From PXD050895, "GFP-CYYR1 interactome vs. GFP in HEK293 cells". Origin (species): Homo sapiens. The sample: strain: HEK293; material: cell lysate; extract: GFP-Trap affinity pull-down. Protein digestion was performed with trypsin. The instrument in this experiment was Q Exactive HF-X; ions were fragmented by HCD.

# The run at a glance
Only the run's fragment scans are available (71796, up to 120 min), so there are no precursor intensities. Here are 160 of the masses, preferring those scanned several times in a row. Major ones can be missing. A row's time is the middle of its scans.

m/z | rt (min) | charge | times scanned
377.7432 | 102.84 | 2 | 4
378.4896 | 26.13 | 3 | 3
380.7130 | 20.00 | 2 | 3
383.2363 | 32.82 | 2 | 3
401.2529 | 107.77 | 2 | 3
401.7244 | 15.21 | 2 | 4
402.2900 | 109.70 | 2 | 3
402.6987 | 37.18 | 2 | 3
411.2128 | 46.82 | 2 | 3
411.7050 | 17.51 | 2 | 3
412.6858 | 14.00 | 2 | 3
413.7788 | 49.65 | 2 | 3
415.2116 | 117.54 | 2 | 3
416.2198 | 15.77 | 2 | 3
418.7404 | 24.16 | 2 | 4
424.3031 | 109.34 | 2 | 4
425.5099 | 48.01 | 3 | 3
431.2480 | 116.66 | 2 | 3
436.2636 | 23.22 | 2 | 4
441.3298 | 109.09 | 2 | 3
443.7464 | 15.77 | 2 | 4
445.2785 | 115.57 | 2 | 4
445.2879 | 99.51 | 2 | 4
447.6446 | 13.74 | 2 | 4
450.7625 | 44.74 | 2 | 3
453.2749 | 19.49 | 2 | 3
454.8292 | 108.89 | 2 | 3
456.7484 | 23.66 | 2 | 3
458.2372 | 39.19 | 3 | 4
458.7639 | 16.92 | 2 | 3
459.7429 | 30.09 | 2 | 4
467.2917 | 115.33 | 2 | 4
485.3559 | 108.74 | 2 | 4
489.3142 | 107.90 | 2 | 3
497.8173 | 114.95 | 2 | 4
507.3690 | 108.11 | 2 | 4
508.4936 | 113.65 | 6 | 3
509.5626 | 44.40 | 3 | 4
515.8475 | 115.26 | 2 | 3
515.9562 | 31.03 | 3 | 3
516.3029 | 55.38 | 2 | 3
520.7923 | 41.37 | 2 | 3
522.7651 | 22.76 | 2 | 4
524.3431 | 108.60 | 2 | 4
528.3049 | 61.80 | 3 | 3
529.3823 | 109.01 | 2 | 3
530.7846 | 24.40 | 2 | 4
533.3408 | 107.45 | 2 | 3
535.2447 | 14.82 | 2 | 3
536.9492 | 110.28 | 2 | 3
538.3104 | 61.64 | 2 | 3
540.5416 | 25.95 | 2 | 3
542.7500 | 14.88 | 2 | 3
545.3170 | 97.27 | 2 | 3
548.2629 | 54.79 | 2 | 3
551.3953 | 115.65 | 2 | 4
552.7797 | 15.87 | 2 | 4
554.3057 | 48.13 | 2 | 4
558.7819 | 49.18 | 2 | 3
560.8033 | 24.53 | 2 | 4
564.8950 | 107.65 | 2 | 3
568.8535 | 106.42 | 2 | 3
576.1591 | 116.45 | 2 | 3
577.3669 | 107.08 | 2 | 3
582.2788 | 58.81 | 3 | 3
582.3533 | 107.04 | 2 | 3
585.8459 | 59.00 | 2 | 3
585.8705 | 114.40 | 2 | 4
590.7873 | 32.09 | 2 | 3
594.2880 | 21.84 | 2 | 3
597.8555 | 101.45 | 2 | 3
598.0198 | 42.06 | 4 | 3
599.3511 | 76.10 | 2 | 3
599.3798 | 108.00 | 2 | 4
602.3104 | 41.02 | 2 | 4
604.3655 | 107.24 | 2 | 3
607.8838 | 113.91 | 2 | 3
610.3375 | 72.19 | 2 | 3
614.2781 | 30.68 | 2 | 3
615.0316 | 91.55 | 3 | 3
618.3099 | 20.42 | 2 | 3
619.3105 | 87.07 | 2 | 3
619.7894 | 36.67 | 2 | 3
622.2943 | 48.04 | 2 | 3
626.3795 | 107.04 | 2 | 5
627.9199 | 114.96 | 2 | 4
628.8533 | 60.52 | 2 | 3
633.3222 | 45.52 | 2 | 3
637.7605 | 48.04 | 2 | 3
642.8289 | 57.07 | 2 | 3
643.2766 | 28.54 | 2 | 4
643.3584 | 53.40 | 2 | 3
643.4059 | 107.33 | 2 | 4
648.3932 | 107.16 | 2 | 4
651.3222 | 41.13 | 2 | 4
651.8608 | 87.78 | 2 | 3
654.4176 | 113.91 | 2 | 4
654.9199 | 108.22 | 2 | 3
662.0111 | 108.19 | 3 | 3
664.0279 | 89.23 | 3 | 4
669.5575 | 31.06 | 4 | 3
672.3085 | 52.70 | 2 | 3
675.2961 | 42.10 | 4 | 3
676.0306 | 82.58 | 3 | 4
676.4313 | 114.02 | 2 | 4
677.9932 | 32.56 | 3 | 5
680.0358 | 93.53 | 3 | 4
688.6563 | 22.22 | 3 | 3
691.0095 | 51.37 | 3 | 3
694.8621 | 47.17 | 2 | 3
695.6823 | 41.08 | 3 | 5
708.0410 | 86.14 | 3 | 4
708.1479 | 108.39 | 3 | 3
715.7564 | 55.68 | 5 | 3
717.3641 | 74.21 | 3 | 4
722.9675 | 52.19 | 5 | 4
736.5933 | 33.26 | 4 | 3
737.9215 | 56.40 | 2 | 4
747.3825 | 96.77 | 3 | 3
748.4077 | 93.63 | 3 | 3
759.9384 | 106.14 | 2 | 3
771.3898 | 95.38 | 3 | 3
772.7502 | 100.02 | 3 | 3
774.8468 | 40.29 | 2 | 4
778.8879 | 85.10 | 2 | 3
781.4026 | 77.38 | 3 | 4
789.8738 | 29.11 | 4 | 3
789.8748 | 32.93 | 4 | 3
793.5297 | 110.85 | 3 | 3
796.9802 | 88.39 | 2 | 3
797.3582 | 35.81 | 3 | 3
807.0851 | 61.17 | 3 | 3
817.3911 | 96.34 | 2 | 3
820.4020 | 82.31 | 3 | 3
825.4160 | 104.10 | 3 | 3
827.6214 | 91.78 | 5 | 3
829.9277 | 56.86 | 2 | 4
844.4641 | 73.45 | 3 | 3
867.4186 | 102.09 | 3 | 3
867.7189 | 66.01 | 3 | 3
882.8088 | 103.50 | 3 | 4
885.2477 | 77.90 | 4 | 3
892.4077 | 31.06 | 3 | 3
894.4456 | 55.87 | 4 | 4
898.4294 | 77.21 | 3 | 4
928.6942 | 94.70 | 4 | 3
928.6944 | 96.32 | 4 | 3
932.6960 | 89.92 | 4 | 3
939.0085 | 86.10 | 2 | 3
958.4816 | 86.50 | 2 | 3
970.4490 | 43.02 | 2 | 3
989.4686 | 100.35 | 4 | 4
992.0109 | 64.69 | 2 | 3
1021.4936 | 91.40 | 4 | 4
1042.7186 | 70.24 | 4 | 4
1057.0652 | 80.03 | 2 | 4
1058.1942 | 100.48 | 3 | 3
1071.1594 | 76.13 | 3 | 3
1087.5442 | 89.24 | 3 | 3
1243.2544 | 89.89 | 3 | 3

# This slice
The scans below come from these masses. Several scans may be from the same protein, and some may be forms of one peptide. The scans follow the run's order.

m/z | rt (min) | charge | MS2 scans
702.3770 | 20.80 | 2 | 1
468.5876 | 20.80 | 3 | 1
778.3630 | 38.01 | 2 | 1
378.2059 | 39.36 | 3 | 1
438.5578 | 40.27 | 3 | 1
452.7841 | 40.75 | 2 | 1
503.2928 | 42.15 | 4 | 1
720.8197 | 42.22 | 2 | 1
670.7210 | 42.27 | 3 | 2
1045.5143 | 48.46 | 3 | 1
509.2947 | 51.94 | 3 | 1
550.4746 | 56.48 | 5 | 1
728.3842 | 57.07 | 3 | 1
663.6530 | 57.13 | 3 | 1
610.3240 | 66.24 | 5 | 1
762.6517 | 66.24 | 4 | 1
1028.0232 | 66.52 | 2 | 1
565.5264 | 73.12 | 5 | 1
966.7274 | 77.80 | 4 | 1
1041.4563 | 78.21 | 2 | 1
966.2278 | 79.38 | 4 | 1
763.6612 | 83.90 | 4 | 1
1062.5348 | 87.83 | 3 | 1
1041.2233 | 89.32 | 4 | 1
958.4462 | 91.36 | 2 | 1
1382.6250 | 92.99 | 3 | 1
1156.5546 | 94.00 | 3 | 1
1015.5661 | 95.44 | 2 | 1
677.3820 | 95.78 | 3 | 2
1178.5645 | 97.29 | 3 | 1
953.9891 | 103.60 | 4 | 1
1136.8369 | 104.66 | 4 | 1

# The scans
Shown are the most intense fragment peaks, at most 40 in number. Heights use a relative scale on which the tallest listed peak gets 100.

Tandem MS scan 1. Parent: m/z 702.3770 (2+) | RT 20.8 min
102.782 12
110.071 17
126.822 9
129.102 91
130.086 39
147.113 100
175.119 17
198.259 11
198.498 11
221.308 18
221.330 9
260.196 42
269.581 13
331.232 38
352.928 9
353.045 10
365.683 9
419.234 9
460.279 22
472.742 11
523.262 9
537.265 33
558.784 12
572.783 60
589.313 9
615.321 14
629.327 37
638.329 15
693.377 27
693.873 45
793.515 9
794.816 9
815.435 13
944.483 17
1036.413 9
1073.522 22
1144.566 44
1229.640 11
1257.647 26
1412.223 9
Peptide matches:
1) KRESQSVEEALK	0.99
Protein: GMP synthase [glutamine-hydrolyzing] (GMPS, P49915)
Explained peaks:
147.113 → y1+
129.102 → y1-H2O+
572.783 → b10++
693.873 → precursor-NH3++
1144.566 → b10+
260.196 → y2+
130.086 → y1-NH3+
331.232 → y3+
629.327 → b5+
537.265 → b9++
693.377 → precursor-H2O++
1257.647 → b11+
1073.522 → b9+
460.279 → y4+
944.483 → b8+
638.329 → y11++
815.435 → b7+
472.742 → b8++
1229.640 → a11+
589.313 → y5+

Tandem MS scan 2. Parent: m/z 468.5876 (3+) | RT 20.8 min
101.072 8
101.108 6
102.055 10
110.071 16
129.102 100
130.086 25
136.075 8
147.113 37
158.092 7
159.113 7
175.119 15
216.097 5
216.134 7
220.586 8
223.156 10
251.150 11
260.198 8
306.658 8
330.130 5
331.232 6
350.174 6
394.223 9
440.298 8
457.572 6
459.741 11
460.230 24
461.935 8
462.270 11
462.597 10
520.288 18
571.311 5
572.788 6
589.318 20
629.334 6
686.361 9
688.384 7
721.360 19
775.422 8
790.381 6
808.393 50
Same neutral mass as scan 1, in a different charge state and at about the same time. The peaks in common include scan 1's b5+, b10++, y1+, y2+, y3+ and y5+.
Peptide matches:
1) KRESQSVEEALK	0.99
Protein: GMP synthase [glutamine-hydrolyzing] (GMPS, P49915)
Explained peaks:
129.102 → y1-H2O+
147.113 → y1+
130.086 → y1-NH3+
589.318 → y5+
102.055 → imm E
101.072 → imm Q
260.198 → y2+
306.658 → b5-NH3++
775.422 → y7+
688.384 → y6+
572.788 → b10++
331.232 → y3+
101.108 → a1+
629.334 → b5+
350.174 → b6-NH3++
571.311 → y5-H2O+
330.130 → int(EEA)

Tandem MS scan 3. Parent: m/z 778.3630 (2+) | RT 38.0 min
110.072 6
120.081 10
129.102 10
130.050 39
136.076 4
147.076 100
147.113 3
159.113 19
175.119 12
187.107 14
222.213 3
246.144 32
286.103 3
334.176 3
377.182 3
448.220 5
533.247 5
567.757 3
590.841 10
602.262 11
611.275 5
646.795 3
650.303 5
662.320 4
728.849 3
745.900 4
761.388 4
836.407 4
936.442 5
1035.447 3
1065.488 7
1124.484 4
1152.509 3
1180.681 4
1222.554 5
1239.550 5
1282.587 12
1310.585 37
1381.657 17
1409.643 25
Peptide matches:
1) SVFSERTEESSAVQ	0.99
Protein: Histone-arginine methyltransferase CARM1 (CARM1, Q86X55)
Explained peaks:
147.076 → y1+
130.050 → y1-NH3+
1310.585 → b12+
246.144 → y2+
1409.643 → b13+
159.113 → a2+
1381.657 → a13+
187.107 → b2+
1282.587 → a12+
120.081 → imm F
1065.488 → b9+
936.442 → b8+
1222.554 → y11+
1239.550 → b11+
533.247 → b9++
611.275 → b11-H2O++
334.176 → b3+
646.795 → b12-H2O++
1152.509 → b10+
567.757 → b10-H2O++

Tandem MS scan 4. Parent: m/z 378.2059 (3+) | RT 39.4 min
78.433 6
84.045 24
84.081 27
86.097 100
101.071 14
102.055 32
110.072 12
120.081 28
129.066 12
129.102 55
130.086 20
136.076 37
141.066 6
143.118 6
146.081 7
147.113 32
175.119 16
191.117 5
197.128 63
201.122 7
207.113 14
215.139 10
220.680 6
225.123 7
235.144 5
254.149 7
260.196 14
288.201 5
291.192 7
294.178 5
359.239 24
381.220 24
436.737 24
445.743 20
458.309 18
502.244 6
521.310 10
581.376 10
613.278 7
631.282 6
Peptide matches:
1) ELECIREIK	0.98
Protein: GMP synthase [glutamine-hydrolyzing] (GMPS, P49915)
Explained peaks:
86.097 → imm L/I
129.102 → y1-H2O+
102.055 → a1+
147.113 → y1+
84.081 → imm K-NH3
381.220 → y6++
436.737 → y7-H2O++
84.045 → imm E-H2O
445.743 → y7++
130.086 → y1-NH3+
260.196 → y2+
215.139 → a2+
225.123 → b2-H2O+
502.244 → int(ECIR)

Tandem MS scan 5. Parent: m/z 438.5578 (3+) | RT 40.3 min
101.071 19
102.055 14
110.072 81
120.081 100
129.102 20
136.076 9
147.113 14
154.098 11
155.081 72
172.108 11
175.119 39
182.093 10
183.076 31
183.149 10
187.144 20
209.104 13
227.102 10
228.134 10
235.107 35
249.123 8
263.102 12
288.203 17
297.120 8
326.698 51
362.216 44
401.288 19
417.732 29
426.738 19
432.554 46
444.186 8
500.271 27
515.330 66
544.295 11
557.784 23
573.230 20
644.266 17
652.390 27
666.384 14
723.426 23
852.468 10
Peptide matches:
1) QADFEAHNILR	0.99
Protein: GMP synthase [glutamine-hydrolyzing] (GMPS, P49915)
Explained peaks:
120.081 → imm F
110.072 → imm H
515.330 → y4+
326.698 → y5++
432.554 → precursor-H2O+++
362.216 → y6++
175.119 → y1+
235.107 → int(DF-CO)
183.076 → b2-NH3+
417.732 → y7-H2O++
500.271 → y8++
652.390 → y5+
557.784 → y9++
723.426 → y6+
573.230 → b5-H2O+
401.288 → y3+
101.071 → a1+
426.738 → y7++
288.203 → y2+
644.266 → b6-H2O+
102.055 → imm E
209.104 → int(AH)
263.102 → int(DF)
172.108 → a2+
182.093 → b2-H2O+
852.468 → y7+
228.134 → int(NI)
297.120 → b3-H2O+
444.186 → b4-H2O+

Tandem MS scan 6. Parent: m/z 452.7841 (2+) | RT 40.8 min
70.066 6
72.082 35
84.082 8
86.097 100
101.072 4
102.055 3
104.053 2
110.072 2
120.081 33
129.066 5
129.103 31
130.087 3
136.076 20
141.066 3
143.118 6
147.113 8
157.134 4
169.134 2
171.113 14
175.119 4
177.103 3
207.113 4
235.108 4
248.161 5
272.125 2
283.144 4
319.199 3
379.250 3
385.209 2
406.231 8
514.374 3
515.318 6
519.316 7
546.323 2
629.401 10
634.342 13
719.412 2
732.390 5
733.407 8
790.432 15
Peptide matches:
1) FKDLILR	0.95
Protein: Dual specificity tyrosine-phosphorylation-regulated kinase 1A (DYRK1A, Q13627)
Explained peaks:
86.097 → imm L/I
120.081 → imm F
629.401 → y5+
84.082 → imm K-NH3
175.119 → y1+
379.250 → y6++
514.374 → y4+
Likely co-fragmented peptide: LGVDISATK/2 at m/z 452.26, with y1+ 147.113, b2+ 171.113, y2+ 248.161, y3+ 319.199, b4+ 385.209, y4+ 406.231, y5+ 519.316, y6+ 634.342, y7+ 733.407, y8+ 790.432

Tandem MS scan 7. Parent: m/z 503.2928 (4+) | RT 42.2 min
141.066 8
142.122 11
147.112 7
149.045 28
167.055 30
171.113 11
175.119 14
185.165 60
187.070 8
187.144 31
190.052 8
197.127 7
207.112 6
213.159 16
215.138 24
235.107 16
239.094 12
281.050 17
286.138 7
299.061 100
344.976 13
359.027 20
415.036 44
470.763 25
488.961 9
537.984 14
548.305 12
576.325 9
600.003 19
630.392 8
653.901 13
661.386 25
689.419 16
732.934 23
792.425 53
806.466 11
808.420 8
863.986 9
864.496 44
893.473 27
Peptide matches:
1) IVADFSASVKKPHTLLQR	0.99
Protein: GMP synthase [glutamine-hydrolyzing] (GMPS, P49915)
Explained peaks:
185.165 → a2+
864.496 → y7+
732.934 → y13++
600.003 → y16+++
689.419 → y12++
213.159 → b2+
537.984 → y14+++
175.119 → y1+
653.901 → y11++
806.466 → y14++
488.961 → y13+++
863.986 → y15++
576.325 → y15+++
630.392 → y5+
286.138 → int(VAD)
Likely co-fragmented peptide: LTMLNTVSK/2 at m/z 503.78, with y1+ 147.112, b2+ 215.138, y5+ 548.305, y6+ 661.386, y7+ 792.425, y8+ 893.473

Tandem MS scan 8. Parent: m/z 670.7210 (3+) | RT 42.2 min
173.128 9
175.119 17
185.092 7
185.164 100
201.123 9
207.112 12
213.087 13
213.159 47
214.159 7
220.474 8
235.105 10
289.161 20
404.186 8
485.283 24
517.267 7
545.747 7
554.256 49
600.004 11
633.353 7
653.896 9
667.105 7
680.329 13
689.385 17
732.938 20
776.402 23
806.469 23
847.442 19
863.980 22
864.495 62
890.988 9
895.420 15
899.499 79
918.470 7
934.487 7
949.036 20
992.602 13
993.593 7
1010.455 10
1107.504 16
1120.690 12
The same neutral mass as scan 7, in a different charge state and at about the same time. Shared peaks include that scan's b2+, y1+, y7+, y11++, y13++, y14++, y15++ and y16+++.
Peptide matches:
1) IVADFSASVKKPHTLLQR	0.99
Protein: GMP synthase [glutamine-hydrolyzing] (GMPS, P49915)
Explained peaks:
185.164 → a2+
899.499 → y16++
864.495 → y7+
213.159 → b2+
806.469 → y14++
863.980 → y15++
732.938 → y13++
949.036 → y17++
175.119 → y1+
992.602 → y8+
1120.690 → y9+
600.004 → y16+++
653.896 → y11++
890.988 → y16-NH3++
Likely co-fragmented peptide: FSPDSQYIDNR/2 at m/z 671.31, with b2+ 235.105, y2+ 289.161, y3+ 404.186, y4+ 517.267, y5+ 680.329, y7+ 895.420, y8+ 1010.455, y9+ 1107.504

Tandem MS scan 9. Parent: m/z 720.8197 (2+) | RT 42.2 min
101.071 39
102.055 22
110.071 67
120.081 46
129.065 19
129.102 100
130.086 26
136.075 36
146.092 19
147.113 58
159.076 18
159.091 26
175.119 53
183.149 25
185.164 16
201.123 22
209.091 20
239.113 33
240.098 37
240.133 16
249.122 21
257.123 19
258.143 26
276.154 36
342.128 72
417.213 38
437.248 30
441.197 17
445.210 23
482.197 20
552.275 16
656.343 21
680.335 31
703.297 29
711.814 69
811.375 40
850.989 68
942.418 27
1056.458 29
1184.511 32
Peptide matches:
1) QQQNMMQDYVR	0.99
Protein: Histone-arginine methyltransferase CARM1 (CARM1, Q86X55)
Explained peaks:
711.814 → precursor-H2O++
175.119 → y1+
811.375 → y6+
101.071 → a1+
240.098 → b2-NH3+
136.075 → imm Y
239.113 → b2-H2O+
1184.511 → y9+
680.335 → y5+
437.248 → y3+
1056.458 → y8+
942.418 → y7+
482.197 → b4-NH3+
257.123 → b2+
552.275 → y4+

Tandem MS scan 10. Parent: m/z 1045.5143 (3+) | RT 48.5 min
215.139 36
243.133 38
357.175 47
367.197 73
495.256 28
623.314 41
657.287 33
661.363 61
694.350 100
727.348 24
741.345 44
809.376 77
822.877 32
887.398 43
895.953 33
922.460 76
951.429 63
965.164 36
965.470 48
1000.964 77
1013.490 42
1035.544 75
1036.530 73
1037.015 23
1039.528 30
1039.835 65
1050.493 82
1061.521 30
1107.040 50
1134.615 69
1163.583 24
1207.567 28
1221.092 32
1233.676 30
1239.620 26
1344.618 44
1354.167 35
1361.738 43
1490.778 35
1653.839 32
Peptide matches:
1) LENAGGDLKDGHHHYEGAVVILDAGAQYGK	0.99
Protein: GMP synthase [glutamine-hydrolyzing] (GMPS, P49915)
Explained peaks:
694.350 → y7+
1050.493 → b20++
809.376 → y8+
1000.964 → b19++
922.460 → y9+
1035.544 → y10+
367.197 → y3+
1134.615 → y11+
1039.835 → precursor-NH3+++
951.429 → b18++
1107.040 → b21++
357.175 → b3+
1344.618 → b13+
741.345 → b14++
1361.738 → y14+
887.398 → b16++
1013.490 → b10+
623.314 → y6+
243.133 → b2+
215.139 → a2+
1354.167 → y26++
1490.778 → y15+
657.287 → b7+
895.953 → y17++
1221.092 → b23++
1653.839 → y16+
822.877 → b15++
1061.521 → y20++
1233.676 → y12+
495.256 → y4+
1207.567 → b12+
1239.620 → y23++
1163.583 → b22++

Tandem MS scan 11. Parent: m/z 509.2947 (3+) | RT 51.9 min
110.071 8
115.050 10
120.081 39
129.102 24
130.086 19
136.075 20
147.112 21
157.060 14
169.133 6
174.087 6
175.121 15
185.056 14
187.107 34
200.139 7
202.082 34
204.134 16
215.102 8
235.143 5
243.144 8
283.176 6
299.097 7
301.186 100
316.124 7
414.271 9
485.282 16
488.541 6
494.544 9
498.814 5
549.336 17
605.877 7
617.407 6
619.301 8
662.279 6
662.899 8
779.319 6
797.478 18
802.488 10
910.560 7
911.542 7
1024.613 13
Peptide matches:
1) SNNLTDRIVVIPGK	0.99
Protein: Histone-arginine methyltransferase CARM1 (CARM1, Q86X55)
Explained peaks:
301.186 → y3+
187.107 → y2-NH3+
202.082 → b2+
129.102 → y1-H2O+
147.112 → y1+
130.086 → y1-NH3+
549.336 → y10++
204.134 → y2+
185.056 → b2-NH3+
414.271 → y4+
662.899 → y12++
605.877 → y11++
316.124 → b3+
299.097 → b3-NH3+
283.176 → y3-H2O+
174.087 → a2+
498.814 → y9++

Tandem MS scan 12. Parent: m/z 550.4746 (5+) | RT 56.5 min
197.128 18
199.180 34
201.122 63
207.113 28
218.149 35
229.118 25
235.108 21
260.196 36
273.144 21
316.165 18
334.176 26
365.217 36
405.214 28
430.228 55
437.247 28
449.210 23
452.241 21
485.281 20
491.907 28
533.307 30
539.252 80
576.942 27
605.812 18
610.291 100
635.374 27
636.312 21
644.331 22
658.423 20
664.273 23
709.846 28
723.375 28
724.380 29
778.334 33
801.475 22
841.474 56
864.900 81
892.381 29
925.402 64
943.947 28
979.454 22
Peptide matches: unidentified

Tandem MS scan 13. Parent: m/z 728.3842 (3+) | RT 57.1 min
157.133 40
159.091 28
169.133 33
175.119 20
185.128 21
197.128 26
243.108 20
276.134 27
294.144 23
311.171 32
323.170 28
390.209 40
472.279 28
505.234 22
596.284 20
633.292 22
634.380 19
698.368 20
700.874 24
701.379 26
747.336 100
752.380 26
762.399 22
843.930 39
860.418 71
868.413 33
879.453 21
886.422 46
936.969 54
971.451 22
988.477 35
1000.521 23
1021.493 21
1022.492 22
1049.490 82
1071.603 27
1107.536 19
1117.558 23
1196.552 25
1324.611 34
Peptide matches:
1) ALNQEQVIAVHIDNGFMRK	0.60
Protein: GMP synthase [glutamine-hydrolyzing] (GMPS, P49915), if the peptide is right
Explained peaks:
157.133 → a2+
752.380 → y6+
701.379 → y12++ M+1
700.874 → y12++
1117.558 → y9+
879.453 → b8-NH3+
185.128 → b2+

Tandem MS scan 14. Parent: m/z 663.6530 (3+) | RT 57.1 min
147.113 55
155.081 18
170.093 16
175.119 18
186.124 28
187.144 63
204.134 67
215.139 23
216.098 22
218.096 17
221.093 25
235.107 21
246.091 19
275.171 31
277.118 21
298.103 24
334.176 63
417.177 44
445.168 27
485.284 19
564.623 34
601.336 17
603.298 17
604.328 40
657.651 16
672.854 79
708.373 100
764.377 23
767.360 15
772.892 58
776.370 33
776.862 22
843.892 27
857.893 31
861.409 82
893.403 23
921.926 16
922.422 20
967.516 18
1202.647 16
Peptide matches:
1) [Gln->pyro-Glu]-QADFEAHNILRESGYAGK	0.99
Protein: GMP synthase [glutamine-hydrolyzing] (GMPS, P49915)
Explained peaks:
708.373 → y13++
672.854 → y12++
204.134 → y2+
772.892 → y14++
147.113 → y1+
417.177 → a4+
604.328 → y11++
564.623 → y15+++
776.370 → b14++
857.893 → b15++
275.171 → y3+
186.124 → y2-H2O+
445.168 → b4+
221.093 → int(GY)
298.103 → b3+
764.377 → y14-NH3++
277.118 → int(FE)
235.107 → int(YA)
922.422 → b17++ M+1
155.081 → a2+
657.651 → precursor-H2O+++
921.926 → b17++
767.360 → b14-H2O++

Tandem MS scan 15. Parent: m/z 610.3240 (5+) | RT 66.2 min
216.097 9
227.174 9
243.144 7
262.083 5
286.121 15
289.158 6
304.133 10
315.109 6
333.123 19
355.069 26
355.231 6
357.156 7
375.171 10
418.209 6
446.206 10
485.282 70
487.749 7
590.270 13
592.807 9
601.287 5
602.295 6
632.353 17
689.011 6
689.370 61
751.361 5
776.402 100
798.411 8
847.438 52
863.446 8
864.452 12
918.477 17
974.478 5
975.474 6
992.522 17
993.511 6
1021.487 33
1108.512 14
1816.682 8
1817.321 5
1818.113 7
Peptide matches:
1) ISQMPVILTPLHFDRDPLQKQPSCQR	0.60
Protein: GMP synthase [glutamine-hydrolyzing] (GMPS, P49915), if the peptide is right
Explained peaks:
590.270 → y5+
592.807 → y10++
863.446 → y22+++
487.749 → y8++
975.474 → y16-H2O++
689.011 → y17+++
974.478 → y8+

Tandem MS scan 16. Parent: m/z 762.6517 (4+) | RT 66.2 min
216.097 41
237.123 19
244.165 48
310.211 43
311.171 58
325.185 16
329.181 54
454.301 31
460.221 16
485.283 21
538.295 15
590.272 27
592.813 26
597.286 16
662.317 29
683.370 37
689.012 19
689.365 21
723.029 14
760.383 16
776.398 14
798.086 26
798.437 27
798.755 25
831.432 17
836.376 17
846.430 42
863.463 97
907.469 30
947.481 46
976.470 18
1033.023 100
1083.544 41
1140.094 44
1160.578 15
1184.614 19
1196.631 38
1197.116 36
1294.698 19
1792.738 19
Peptide matches:
1) ISQMPVILTPLHFDRDPLQKQPSCQR	0.90
Protein: GMP synthase [glutamine-hydrolyzing] (GMPS, P49915)
Explained peaks:
1033.023 → y17++
863.463 → y22+++
311.171 → b3-H2O+
329.181 → b3+
1140.094 → y19++
310.211 → int(PVI)
846.430 → y7+
1083.544 → y18++
216.097 → int(SQ)
1196.631 → y20++
590.272 → y5+
592.813 → y10++
798.086 → y20+++
1294.698 → y22++
689.012 → y17+++
1184.614 → y10+
460.221 → b4+

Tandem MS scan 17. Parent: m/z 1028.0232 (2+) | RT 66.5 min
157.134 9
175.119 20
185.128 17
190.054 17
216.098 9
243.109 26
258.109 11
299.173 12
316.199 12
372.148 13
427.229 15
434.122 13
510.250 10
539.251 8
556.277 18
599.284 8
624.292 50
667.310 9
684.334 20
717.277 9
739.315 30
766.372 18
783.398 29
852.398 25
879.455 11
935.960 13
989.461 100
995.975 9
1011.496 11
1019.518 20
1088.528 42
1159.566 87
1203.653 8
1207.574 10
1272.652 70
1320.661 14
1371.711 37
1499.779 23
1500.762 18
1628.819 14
Peptide matches:
1) ALNQEQVIAVHIDNGFMR	0.99
Protein: GMP synthase [glutamine-hydrolyzing] (GMPS, P49915)
Explained peaks:
989.461 → y8+
1159.566 → y10+
1272.652 → y11+
624.292 → y5+
1088.528 → y9+
1371.711 → y12+
739.315 → y6+
783.398 → b7+
243.109 → int(NQ)
852.398 → y7+
1499.779 → y13+
684.334 → b6+
175.119 → y1+
1019.518 → precursor-NH3++
556.277 → b5+
766.372 → b7-NH3+
185.128 → b2+
427.229 → b4+
1628.819 → y14+
372.148 → int(NQE)
935.960 → y16++
299.173 → b3+
879.455 → b8-NH3+
258.109 → int(QE)
510.250 → y4+
157.134 → a2+
667.310 → b6-NH3+
1203.653 → b11+
539.251 → b5-NH3+

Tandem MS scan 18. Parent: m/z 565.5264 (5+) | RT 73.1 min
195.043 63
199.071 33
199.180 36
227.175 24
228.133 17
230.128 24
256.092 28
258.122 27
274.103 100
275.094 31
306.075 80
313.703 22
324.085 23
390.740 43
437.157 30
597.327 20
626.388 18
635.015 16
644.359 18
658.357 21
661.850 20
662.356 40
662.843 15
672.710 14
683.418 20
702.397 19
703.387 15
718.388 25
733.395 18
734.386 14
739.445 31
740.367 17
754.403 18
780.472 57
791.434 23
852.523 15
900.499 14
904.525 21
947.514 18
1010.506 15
Peptide matches:
1) ILGRELGLPEELVSRHPFPGPGLAIR	0.90
Protein: GMP synthase [glutamine-hydrolyzing] (GMPS, P49915)
Explained peaks:
780.472 → y8+
390.740 → y8++
199.180 → a2+
739.445 → b7+
227.175 → b2+
313.703 → y6++
683.418 → y7+
626.388 → y6+
733.395 → b20+++
852.523 → b8+
900.499 → b16++

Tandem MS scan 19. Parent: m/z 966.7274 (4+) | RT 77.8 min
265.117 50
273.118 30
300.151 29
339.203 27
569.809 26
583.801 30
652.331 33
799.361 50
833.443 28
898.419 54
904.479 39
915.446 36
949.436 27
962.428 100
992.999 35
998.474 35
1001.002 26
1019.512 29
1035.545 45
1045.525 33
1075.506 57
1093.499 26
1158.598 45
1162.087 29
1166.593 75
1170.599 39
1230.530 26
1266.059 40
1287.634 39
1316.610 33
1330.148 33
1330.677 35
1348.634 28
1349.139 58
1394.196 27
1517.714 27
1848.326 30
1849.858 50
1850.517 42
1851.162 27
Peptide matches:
1) KYLKPSGNMFPTIGDVHLAPFTDEQLYM[Oxidation]EQFTK as its M+2 isotope	0.60
Protein: Histone-arginine methyltransferase CARM1 (CARM1, Q86X55), if the peptide is right
Explained peaks:
962.428 → y7+
1166.593 → b10+
1349.139 → y23++ M+1
1075.506 → y8+
898.419 → y7-CH4SO+
1849.858 → b32-NH3++
799.361 → y6+
1035.545 → b19++
652.331 → y5+
1330.148 → b24++
583.801 → b10++
1019.512 → b9+
1348.634 → y23++
1394.196 → b25++

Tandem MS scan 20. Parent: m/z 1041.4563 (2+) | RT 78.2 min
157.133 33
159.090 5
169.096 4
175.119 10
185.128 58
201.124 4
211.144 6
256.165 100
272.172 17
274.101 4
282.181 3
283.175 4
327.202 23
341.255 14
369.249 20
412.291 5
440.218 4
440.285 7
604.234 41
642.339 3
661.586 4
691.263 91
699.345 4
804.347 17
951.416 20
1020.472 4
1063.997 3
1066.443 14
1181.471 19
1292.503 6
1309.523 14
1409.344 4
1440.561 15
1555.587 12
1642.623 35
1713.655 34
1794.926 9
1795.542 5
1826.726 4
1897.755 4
Peptide matches:
1) AIAIASDMQDDFIS[Dehydrated]P[Oxidation]CGACR	0.40
Protein: Cytidine deaminase (CDA, P32320), if the peptide is right
Explained peaks:
256.165 → b3+
691.263 → y7+
185.128 → b2+
1642.623 → y15+
1713.655 → y16+
157.133 → a2+
369.249 → b4+
951.416 → y9+
1181.471 → y11+
804.347 → y8+
1440.561 → y13+
1309.523 → y12+
1066.443 → y10+
341.255 → a4+
1555.587 → y14+
175.119 → y1+
440.285 → b5+
1292.503 → y12-NH3+
412.291 → a5+
1826.726 → y17+
1897.755 → y18+
274.101 → int(ASD)
642.339 → b7+

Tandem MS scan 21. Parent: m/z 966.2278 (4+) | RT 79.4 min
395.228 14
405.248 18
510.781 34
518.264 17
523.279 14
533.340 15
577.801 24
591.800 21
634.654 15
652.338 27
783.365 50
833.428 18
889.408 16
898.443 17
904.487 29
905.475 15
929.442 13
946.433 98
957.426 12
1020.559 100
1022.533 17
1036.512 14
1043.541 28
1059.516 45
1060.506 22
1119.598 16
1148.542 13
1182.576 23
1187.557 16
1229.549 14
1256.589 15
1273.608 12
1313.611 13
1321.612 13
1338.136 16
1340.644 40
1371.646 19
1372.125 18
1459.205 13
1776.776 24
Peptide matches:
1) KYLKPSGNM[Oxidation]FPTIGDVHLAPFTDEQLYMEQFTK	0.90
Protein: Histone-arginine methyltransferase CARM1 (CARM1, Q86X55)
Explained peaks:
946.433 → y7+
783.365 → y6+
1059.516 → y8+
1340.644 → y23++
1043.541 → b19++
652.338 → y5+
1776.776 → y14+
1182.576 → b10+
591.800 → b10++
405.248 → b3+
833.428 → b15++
518.264 → b9++
1187.557 → y9+
1338.136 → b24++
533.340 → b4+
634.654 → b17+++
395.228 → y3+
523.279 → y4+
1273.608 → b23++

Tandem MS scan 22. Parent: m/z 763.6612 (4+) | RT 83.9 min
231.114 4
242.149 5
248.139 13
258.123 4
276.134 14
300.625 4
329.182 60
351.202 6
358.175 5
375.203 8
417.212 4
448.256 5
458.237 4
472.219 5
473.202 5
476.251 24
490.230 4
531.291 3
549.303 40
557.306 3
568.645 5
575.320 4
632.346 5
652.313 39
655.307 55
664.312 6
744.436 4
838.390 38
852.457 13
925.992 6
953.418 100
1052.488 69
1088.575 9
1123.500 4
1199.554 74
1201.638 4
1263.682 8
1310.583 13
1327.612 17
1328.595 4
Peptide matches:
1) VRELFVQSEIFPLETPAFAIKEQGFR	0.60
Protein: GMP synthase [glutamine-hydrolyzing] (GMPS, P49915), if the peptide is right
Explained peaks:
852.457 → y15++
1088.575 → b9+
1263.682 → y11+
925.992 → y16++
568.645 → y15+++
632.346 → y11++
744.436 → b6+
1201.638 → b10+
Likely co-fragmented peptide: SIQFVDWCPTGFK/2 at m/z 764.37, with b3+ 329.182, y3+ 351.202, b4+ 476.251, y5+ 549.303, b5+ 575.320, y6+ 652.313, y7+ 838.390, y8+ 953.418, y9+ 1052.488, y10+ 1199.554, y11+ 1327.612

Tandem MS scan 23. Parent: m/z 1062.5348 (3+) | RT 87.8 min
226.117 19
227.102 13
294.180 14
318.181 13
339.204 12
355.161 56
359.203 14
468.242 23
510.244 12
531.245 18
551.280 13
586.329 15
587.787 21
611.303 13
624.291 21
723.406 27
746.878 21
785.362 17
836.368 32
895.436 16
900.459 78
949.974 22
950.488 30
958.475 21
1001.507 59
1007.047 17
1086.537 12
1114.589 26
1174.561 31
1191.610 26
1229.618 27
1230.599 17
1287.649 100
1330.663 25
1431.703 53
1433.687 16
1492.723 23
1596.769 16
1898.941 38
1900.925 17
Peptide matches:
1) MQHLNPDPQLIPEQITTDITPECLVSPR	0.90
Protein: Fermitin family homolog 2 (FERMT2, Q96AC1)
Explained peaks:
1287.649 → b11+
900.459 → y8+
1001.507 → y9+
355.161 → int(PEQ)
1431.703 → y13+
1898.941 → y17+
836.368 → b7+
1174.561 → b10+
1229.618 → y11+
1114.589 → y10+
1330.663 → y12+
468.242 → int(IPEQ)
949.974 → y17++
587.787 → b10++
624.291 → b5+
226.117 → int(PQ)
531.245 → b9++
359.203 → y3+
551.280 → int(PDPQL)
227.102 → int(PE)
510.244 → b4+
339.204 → int(PQL)

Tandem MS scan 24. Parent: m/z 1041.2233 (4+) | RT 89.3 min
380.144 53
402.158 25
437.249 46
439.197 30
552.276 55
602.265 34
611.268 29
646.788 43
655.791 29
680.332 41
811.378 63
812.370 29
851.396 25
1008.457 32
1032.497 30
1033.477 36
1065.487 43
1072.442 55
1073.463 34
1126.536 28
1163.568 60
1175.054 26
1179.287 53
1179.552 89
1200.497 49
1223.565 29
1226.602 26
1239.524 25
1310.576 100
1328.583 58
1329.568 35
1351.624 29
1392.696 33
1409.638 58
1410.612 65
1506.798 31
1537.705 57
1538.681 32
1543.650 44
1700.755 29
Against scan 3, the neutral mass is about 2606.15 Da heavier. Recurring here: that scan's b9+, b11+, b12+ and b13+.
Peptide matches:
1) SVFSERTEESSAVQYFQFYGYLSQQQNM[Oxidation]MQDYVR	0.80
2) SVFSERTEESSAVQYFQFYGYLSQQQNMM[Oxidation]QDYVR	0.05
The site of the modification is ambiguous.
Protein: Histone-arginine methyltransferase CARM1 (CARM1, Q86X55)
Explained peaks (top candidate):
1310.576 → b12+
811.378 → y6+
1328.583 → y10+
1409.638 → b13+
1537.705 → b14+
552.276 → y4+
1072.442 → y8+
1200.497 → y9+
437.249 → y3+
1543.650 → y12+
1065.487 → b9+
646.788 → b12-H2O++
680.332 → y5+
1008.457 → y8-CH4SO+
439.197 → int(QYF)
655.791 → b12++
1700.755 → b15+
611.268 → b11-H2O++
1239.524 → b11+

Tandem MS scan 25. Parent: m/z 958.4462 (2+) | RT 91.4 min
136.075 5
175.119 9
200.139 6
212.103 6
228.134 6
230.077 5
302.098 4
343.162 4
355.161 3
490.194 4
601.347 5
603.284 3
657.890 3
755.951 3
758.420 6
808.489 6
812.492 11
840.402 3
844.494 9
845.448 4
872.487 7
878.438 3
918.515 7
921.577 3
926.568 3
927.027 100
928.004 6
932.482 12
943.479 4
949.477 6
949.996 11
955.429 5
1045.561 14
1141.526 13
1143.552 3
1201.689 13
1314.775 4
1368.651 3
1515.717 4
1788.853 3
Peptide matches:
1) EDGVFNISVDNTCSLFR	0.90
Protein: GMP synthase [glutamine-hydrolyzing] (GMPS, P49915)
Explained peaks:
1141.526 → y10+
175.119 → y1+
955.429 → y8+
1515.717 → y13+
302.098 → b3+
840.402 → y7+
1368.651 → y12+

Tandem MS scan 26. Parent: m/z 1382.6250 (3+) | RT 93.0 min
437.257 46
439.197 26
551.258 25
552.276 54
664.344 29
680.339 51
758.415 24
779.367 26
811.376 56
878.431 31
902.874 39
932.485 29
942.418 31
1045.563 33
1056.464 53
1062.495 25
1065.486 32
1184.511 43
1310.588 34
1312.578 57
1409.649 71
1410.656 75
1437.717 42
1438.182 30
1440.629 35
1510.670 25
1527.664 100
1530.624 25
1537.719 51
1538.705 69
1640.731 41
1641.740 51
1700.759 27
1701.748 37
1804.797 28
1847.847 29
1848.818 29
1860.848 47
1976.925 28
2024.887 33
Against scan 3, this peptide measures about 2590.14 Da heavier. The peaks in common include that scan's b9+, b12+ and b13+.
Peptide matches:
1) SVFSERTEESSAVQYFQFYGYLSQQQNMMQDYVR	0.99
Protein: Histone-arginine methyltransferase CARM1 (CARM1, Q86X55)
Explained peaks:
1527.664 → y12+
1410.656 → b13+ M+1
1409.649 → b13+
1312.578 → y10+
811.376 → y6+
552.276 → y4+
1056.464 → y8+
1641.740 → y13+ M+1
680.339 → y5+
1537.719 → b14+
1860.848 → y15+
437.257 → y3+
1184.511 → y9+
1640.731 → y13+
1701.748 → b15+ M+1
1440.629 → y11+
1310.588 → b12+
1065.486 → b9+
942.418 → y7+
1847.847 → b16+
1700.759 → b15+
439.197 → int(QYF)
1510.670 → y12-NH3+

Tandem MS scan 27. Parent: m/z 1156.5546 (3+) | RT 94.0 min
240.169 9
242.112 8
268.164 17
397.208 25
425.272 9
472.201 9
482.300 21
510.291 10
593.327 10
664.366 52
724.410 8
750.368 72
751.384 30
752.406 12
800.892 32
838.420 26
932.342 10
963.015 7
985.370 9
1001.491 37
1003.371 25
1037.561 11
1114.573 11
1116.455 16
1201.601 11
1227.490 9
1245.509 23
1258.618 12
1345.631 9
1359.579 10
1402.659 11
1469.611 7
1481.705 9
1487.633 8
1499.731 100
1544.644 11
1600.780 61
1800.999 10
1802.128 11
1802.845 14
Peptide matches:
1) LDDQSEDEALELEGPLITPGSGSIYSSPGLYSK	0.99
Protein: Fermitin family homolog 2 (FERMT2, Q96AC1)
Explained peaks:
1499.731 → y15+
750.368 → y15++
1600.780 → y16+
664.366 → y6+
1001.491 → y9+
800.892 → y16++
751.384 → y7+
838.420 → y8+
397.208 → y3+
1003.371 → b9+
1245.509 → b11+
268.164 → int(GPL)
1116.455 → b10+
1258.618 → y12+
1114.573 → y10+
1402.659 → y14+
1544.644 → b14+
1201.601 → y11+
510.291 → y4+
932.342 → b8+
1227.490 → b11-H2O+
472.201 → b4+
425.272 → int(PLIT)
985.370 → b9-H2O+
1481.705 → y15-H2O+
1487.633 → b13+
242.112 → int(PGS)
1469.611 → b13-H2O+

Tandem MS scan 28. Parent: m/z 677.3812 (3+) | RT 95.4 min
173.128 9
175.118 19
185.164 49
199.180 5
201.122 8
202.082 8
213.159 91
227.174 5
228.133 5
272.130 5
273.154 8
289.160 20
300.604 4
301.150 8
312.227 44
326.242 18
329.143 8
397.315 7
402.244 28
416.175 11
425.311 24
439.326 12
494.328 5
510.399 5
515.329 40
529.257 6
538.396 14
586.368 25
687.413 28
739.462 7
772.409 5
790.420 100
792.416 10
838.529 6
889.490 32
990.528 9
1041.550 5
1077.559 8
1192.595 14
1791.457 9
Peptide matches:
1) VLVLLSGGVDSTVCTALLNR	0.99
Protein: GMP synthase [glutamine-hydrolyzing] (GMPS, P49915)
Explained peaks:
790.420 → y7+
213.159 → b2+
185.164 → a2+
312.227 → b3+
515.329 → y4+
889.490 → y8+
687.413 → y6+
402.244 → y3+
586.368 → y5+
425.311 → b4+
289.160 → y2+
175.118 → y1+
326.242 → int(LVL)
1192.595 → y11+
538.396 → b5+
439.326 → int(LVLL)
173.128 → int(LS-CO)
990.528 → y9+
301.150 → int(SGGV)
1077.559 → y10+
201.122 → int(LS)
329.143 → int(GGVD)
202.082 → int(SGG)
397.315 → a4+
739.462 → b8+
838.529 → b9+
227.174 → int(LL)
228.133 → int(LN)
510.399 → a5+
199.180 → int(LL-CO)
772.409 → y7-H2O+

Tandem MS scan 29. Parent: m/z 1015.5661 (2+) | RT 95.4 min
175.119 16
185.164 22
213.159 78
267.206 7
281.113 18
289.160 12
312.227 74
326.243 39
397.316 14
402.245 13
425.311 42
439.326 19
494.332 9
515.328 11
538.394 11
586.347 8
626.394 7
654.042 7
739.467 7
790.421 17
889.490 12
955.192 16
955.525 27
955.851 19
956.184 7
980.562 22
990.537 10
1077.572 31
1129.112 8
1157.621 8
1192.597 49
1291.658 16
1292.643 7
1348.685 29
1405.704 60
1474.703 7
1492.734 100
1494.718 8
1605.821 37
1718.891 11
Same neutral mass as scan 28, at another charge and at about the same time. The peaks in common include scan 28's y2+, y3+, y4+, y7+, y8+, y9+, y10+ and y11+.
Peptide matches:
1) VLVLLSGGVDSTVCTALLNR	0.99
Protein: GMP synthase [glutamine-hydrolyzing] (GMPS, P49915)
Explained peaks:
1492.734 → y15+
213.159 → b2+
312.227 → b3+
1405.704 → y14+
1192.597 → y11+
425.311 → b4+
326.243 → int(LVL)
1605.821 → y16+
1077.572 → y10+
1348.685 → y13+
185.164 → a2+
439.326 → int(LVLL)
790.421 → y7+
1291.658 → y12+
175.119 → y1+
397.316 → a4+
402.245 → y3+
889.490 → y8+
289.160 → y2+
538.394 → b5+
515.328 → y4+
1718.891 → y17+
990.537 → y9+
739.467 → b8+

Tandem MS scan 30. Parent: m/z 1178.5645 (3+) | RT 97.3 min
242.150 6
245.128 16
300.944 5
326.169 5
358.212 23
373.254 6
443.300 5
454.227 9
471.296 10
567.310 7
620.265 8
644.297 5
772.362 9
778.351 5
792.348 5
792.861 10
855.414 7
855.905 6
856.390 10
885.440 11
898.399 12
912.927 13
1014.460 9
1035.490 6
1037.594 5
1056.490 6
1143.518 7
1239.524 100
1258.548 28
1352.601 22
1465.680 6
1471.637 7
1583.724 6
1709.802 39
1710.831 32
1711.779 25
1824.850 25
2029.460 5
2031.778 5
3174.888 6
Peptide matches:
1) SDGREVQLEEDPDLQLPFLLPEDGYSCDVVR	0.90
Protein: Afadin (AFDN, P55196)
Explained peaks:
1239.524 → y11+
1709.802 → y15+
1258.548 → b11+
1711.779 → b15+
1824.850 → b16+
358.212 → int(LPF)
1352.601 → y12+
245.128 → int(PF)
912.927 → b16++
898.399 → y8+
885.440 → b8+
856.390 → b15++
471.296 → int(LPFL)
772.362 → b7+
1014.460 → b9+
454.227 → int(PDLQ)
620.265 → y11++
855.414 → y15++
567.310 → int(PDLQL)
1143.518 → b10+
1465.680 → y13+
242.150 → int(QL)
373.254 → y3+
1583.724 → b14+
792.348 → b14++
326.169 → int(PDL)
644.297 → b6+

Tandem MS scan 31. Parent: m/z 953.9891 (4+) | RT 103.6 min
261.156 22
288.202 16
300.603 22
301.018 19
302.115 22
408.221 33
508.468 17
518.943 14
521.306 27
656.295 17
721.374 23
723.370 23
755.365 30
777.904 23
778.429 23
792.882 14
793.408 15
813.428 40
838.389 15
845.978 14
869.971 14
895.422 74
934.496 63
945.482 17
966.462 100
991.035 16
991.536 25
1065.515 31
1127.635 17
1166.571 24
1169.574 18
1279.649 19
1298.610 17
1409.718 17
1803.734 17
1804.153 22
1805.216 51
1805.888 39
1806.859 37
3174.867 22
Peptide matches:
1) EVGRKPPTFGDASVIALELLNSGYEFDEGSIIFNK	0.90
Protein: ATP synthase F(1) complex subunit gamma, mitochondrial (ATP5F1C, P36542)
Explained peaks:
934.496 → b18++
813.428 → b16++
408.221 → y3+
521.306 → y4+
991.536 → b19++ M+1
1166.571 → b11-H2O+
777.904 → b15++
778.429 → y7+
721.374 → b14++
261.156 → y2+
1279.649 → y23++
1169.574 → y10+
1298.610 → y11+
991.035 → b19++
518.943 → b15+++
869.971 → b17++

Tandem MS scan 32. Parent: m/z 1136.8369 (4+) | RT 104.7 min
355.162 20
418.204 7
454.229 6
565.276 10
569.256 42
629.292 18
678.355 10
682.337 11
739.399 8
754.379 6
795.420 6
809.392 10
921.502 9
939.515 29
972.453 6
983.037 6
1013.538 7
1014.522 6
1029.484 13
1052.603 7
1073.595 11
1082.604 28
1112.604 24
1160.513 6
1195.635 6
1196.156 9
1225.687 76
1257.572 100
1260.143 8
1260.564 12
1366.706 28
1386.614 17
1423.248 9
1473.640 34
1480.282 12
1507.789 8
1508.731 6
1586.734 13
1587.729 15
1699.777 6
Peptide matches:
1) SNNLTDRIVVIPGKVEEVSLPEQVDIIISEPMGYMLFNER	0.90
Protein: Histone-arginine methyltransferase CARM1 (CARM1, Q86X55)
Explained peaks:
1257.572 → y10+
1225.687 → b11+
569.256 → int(PEQVD)
1473.640 → y12+
1366.706 → b25++
1082.604 → b20++
1112.604 → b10+
355.162 → int(PEQ)
629.292 → y10++
1386.614 → y11+
1587.729 → y13+ M+1
1029.484 → y8+
1586.734 → y13+
682.337 → int(PEQVDI)
1073.595 → b20-H2O++
678.355 → y5+
809.392 → y6+
565.276 → y4+
1423.248 → b26++
1013.538 → b9+
418.204 → y3+
1195.635 → b22++
972.453 → y7+
1160.513 → y9+
454.229 → int(PEQV)

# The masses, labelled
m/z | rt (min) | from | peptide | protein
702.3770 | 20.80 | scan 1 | KRESQSVEEALK | GMPS
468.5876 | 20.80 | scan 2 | KRESQSVEEALK | GMPS
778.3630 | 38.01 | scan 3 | SVFSERTEESSAVQ | CARM1
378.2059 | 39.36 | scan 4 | ELECIREIK | GMPS
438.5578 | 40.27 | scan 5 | QADFEAHNILR | GMPS
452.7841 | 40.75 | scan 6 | FKDLILR | DYRK1A
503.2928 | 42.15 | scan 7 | IVADFSASVKKPHTLLQR | GMPS
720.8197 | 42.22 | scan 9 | QQQNMMQDYVR | CARM1
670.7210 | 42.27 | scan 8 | IVADFSASVKKPHTLLQR | GMPS
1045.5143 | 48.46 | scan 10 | LENAGGDLKDGHHHYEGAVVILDAGAQYGK | GMPS
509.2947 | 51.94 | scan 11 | SNNLTDRIVVIPGK | CARM1
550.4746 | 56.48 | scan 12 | unknown | -
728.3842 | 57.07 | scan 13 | ALNQEQVIAVHIDNGFMRK (uncertain) | GMPS, if the peptide is right
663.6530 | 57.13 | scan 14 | [Gln->pyro-Glu]-QADFEAHNILRESGYAGK | GMPS
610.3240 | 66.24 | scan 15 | ISQMPVILTPLHFDRDPLQKQPSCQR (uncertain) | GMPS, if the peptide is right
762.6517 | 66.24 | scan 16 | ISQMPVILTPLHFDRDPLQKQPSCQR | GMPS
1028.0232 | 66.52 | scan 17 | ALNQEQVIAVHIDNGFMR | GMPS
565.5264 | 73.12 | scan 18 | ILGRELGLPEELVSRHPFPGPGLAIR | GMPS
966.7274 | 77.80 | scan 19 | KYLKPSGNMFPTIGDVHLAPFTDEQLYM[Oxidation]EQFTK as its M+2 isotope (uncertain) | CARM1, if the peptide is right
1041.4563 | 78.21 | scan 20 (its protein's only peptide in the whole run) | AIAIASDMQDDFIS[Dehydrated]P[Oxidation]CGACR (only a guess) | CDA, if the peptide is right (rests on one peptide)
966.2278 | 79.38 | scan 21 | KYLKPSGNM[Oxidation]FPTIGDVHLAPFTDEQLYMEQFTK | CARM1
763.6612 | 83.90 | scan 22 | VRELFVQSEIFPLETPAFAIKEQGFR (uncertain) | GMPS, if the peptide is right
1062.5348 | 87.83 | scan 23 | MQHLNPDPQLIPEQITTDITPECLVSPR | FERMT2
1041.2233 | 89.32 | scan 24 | SVFSERTEESSAVQYFQFYGYLSQQQNM[Oxidation]MQDYVR (site uncertain) | CARM1
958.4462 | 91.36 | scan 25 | EDGVFNISVDNTCSLFR | GMPS
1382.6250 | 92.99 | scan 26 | SVFSERTEESSAVQYFQFYGYLSQQQNMMQDYVR | CARM1
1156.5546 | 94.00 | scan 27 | LDDQSEDEALELEGPLITPGSGSIYSSPGLYSK | FERMT2
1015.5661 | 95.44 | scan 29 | VLVLLSGGVDSTVCTALLNR | GMPS
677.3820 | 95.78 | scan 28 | VLVLLSGGVDSTVCTALLNR | GMPS
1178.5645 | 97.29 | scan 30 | SDGREVQLEEDPDLQLPFLLPEDGYSCDVVR | AFDN
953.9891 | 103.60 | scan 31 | EVGRKPPTFGDASVIALELLNSGYEFDEGSIIFNK | ATP5F1C
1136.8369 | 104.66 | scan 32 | SNNLTDRIVVIPGKVEEVSLPEQVDIIISEPMGYMLFNER | CARM1

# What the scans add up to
- Scans 1, 2, 4, 5, 7, 8, 10, 14, 16, 17, 18, 25, 28 and 29: 11 peptides of GMP synthase [glutamine-hydrolyzing] (GMPS, P49915). These scans cover residues 10-39, 125-141, 223-231, 239-288, 421-446, 468-485 and 590-633 of its 693 residues. Scans 13, 15 and 22 may belong here too.
- Scans 3, 9, 11, 21, 24, 26 and 32: 6 peptides of Histone-arginine methyltransferase CARM1 (CARM1, Q86X55). These scans cover residues 135-168, 228-267 and 277-309 of its 608 residues. Scan 19 may belong here too.
- Scans 23 and 27: 2 peptides of Fermitin family homolog 2 (FERMT2, Q96AC1). These scans cover residues 155-187 and 498-525 of its 680 residues.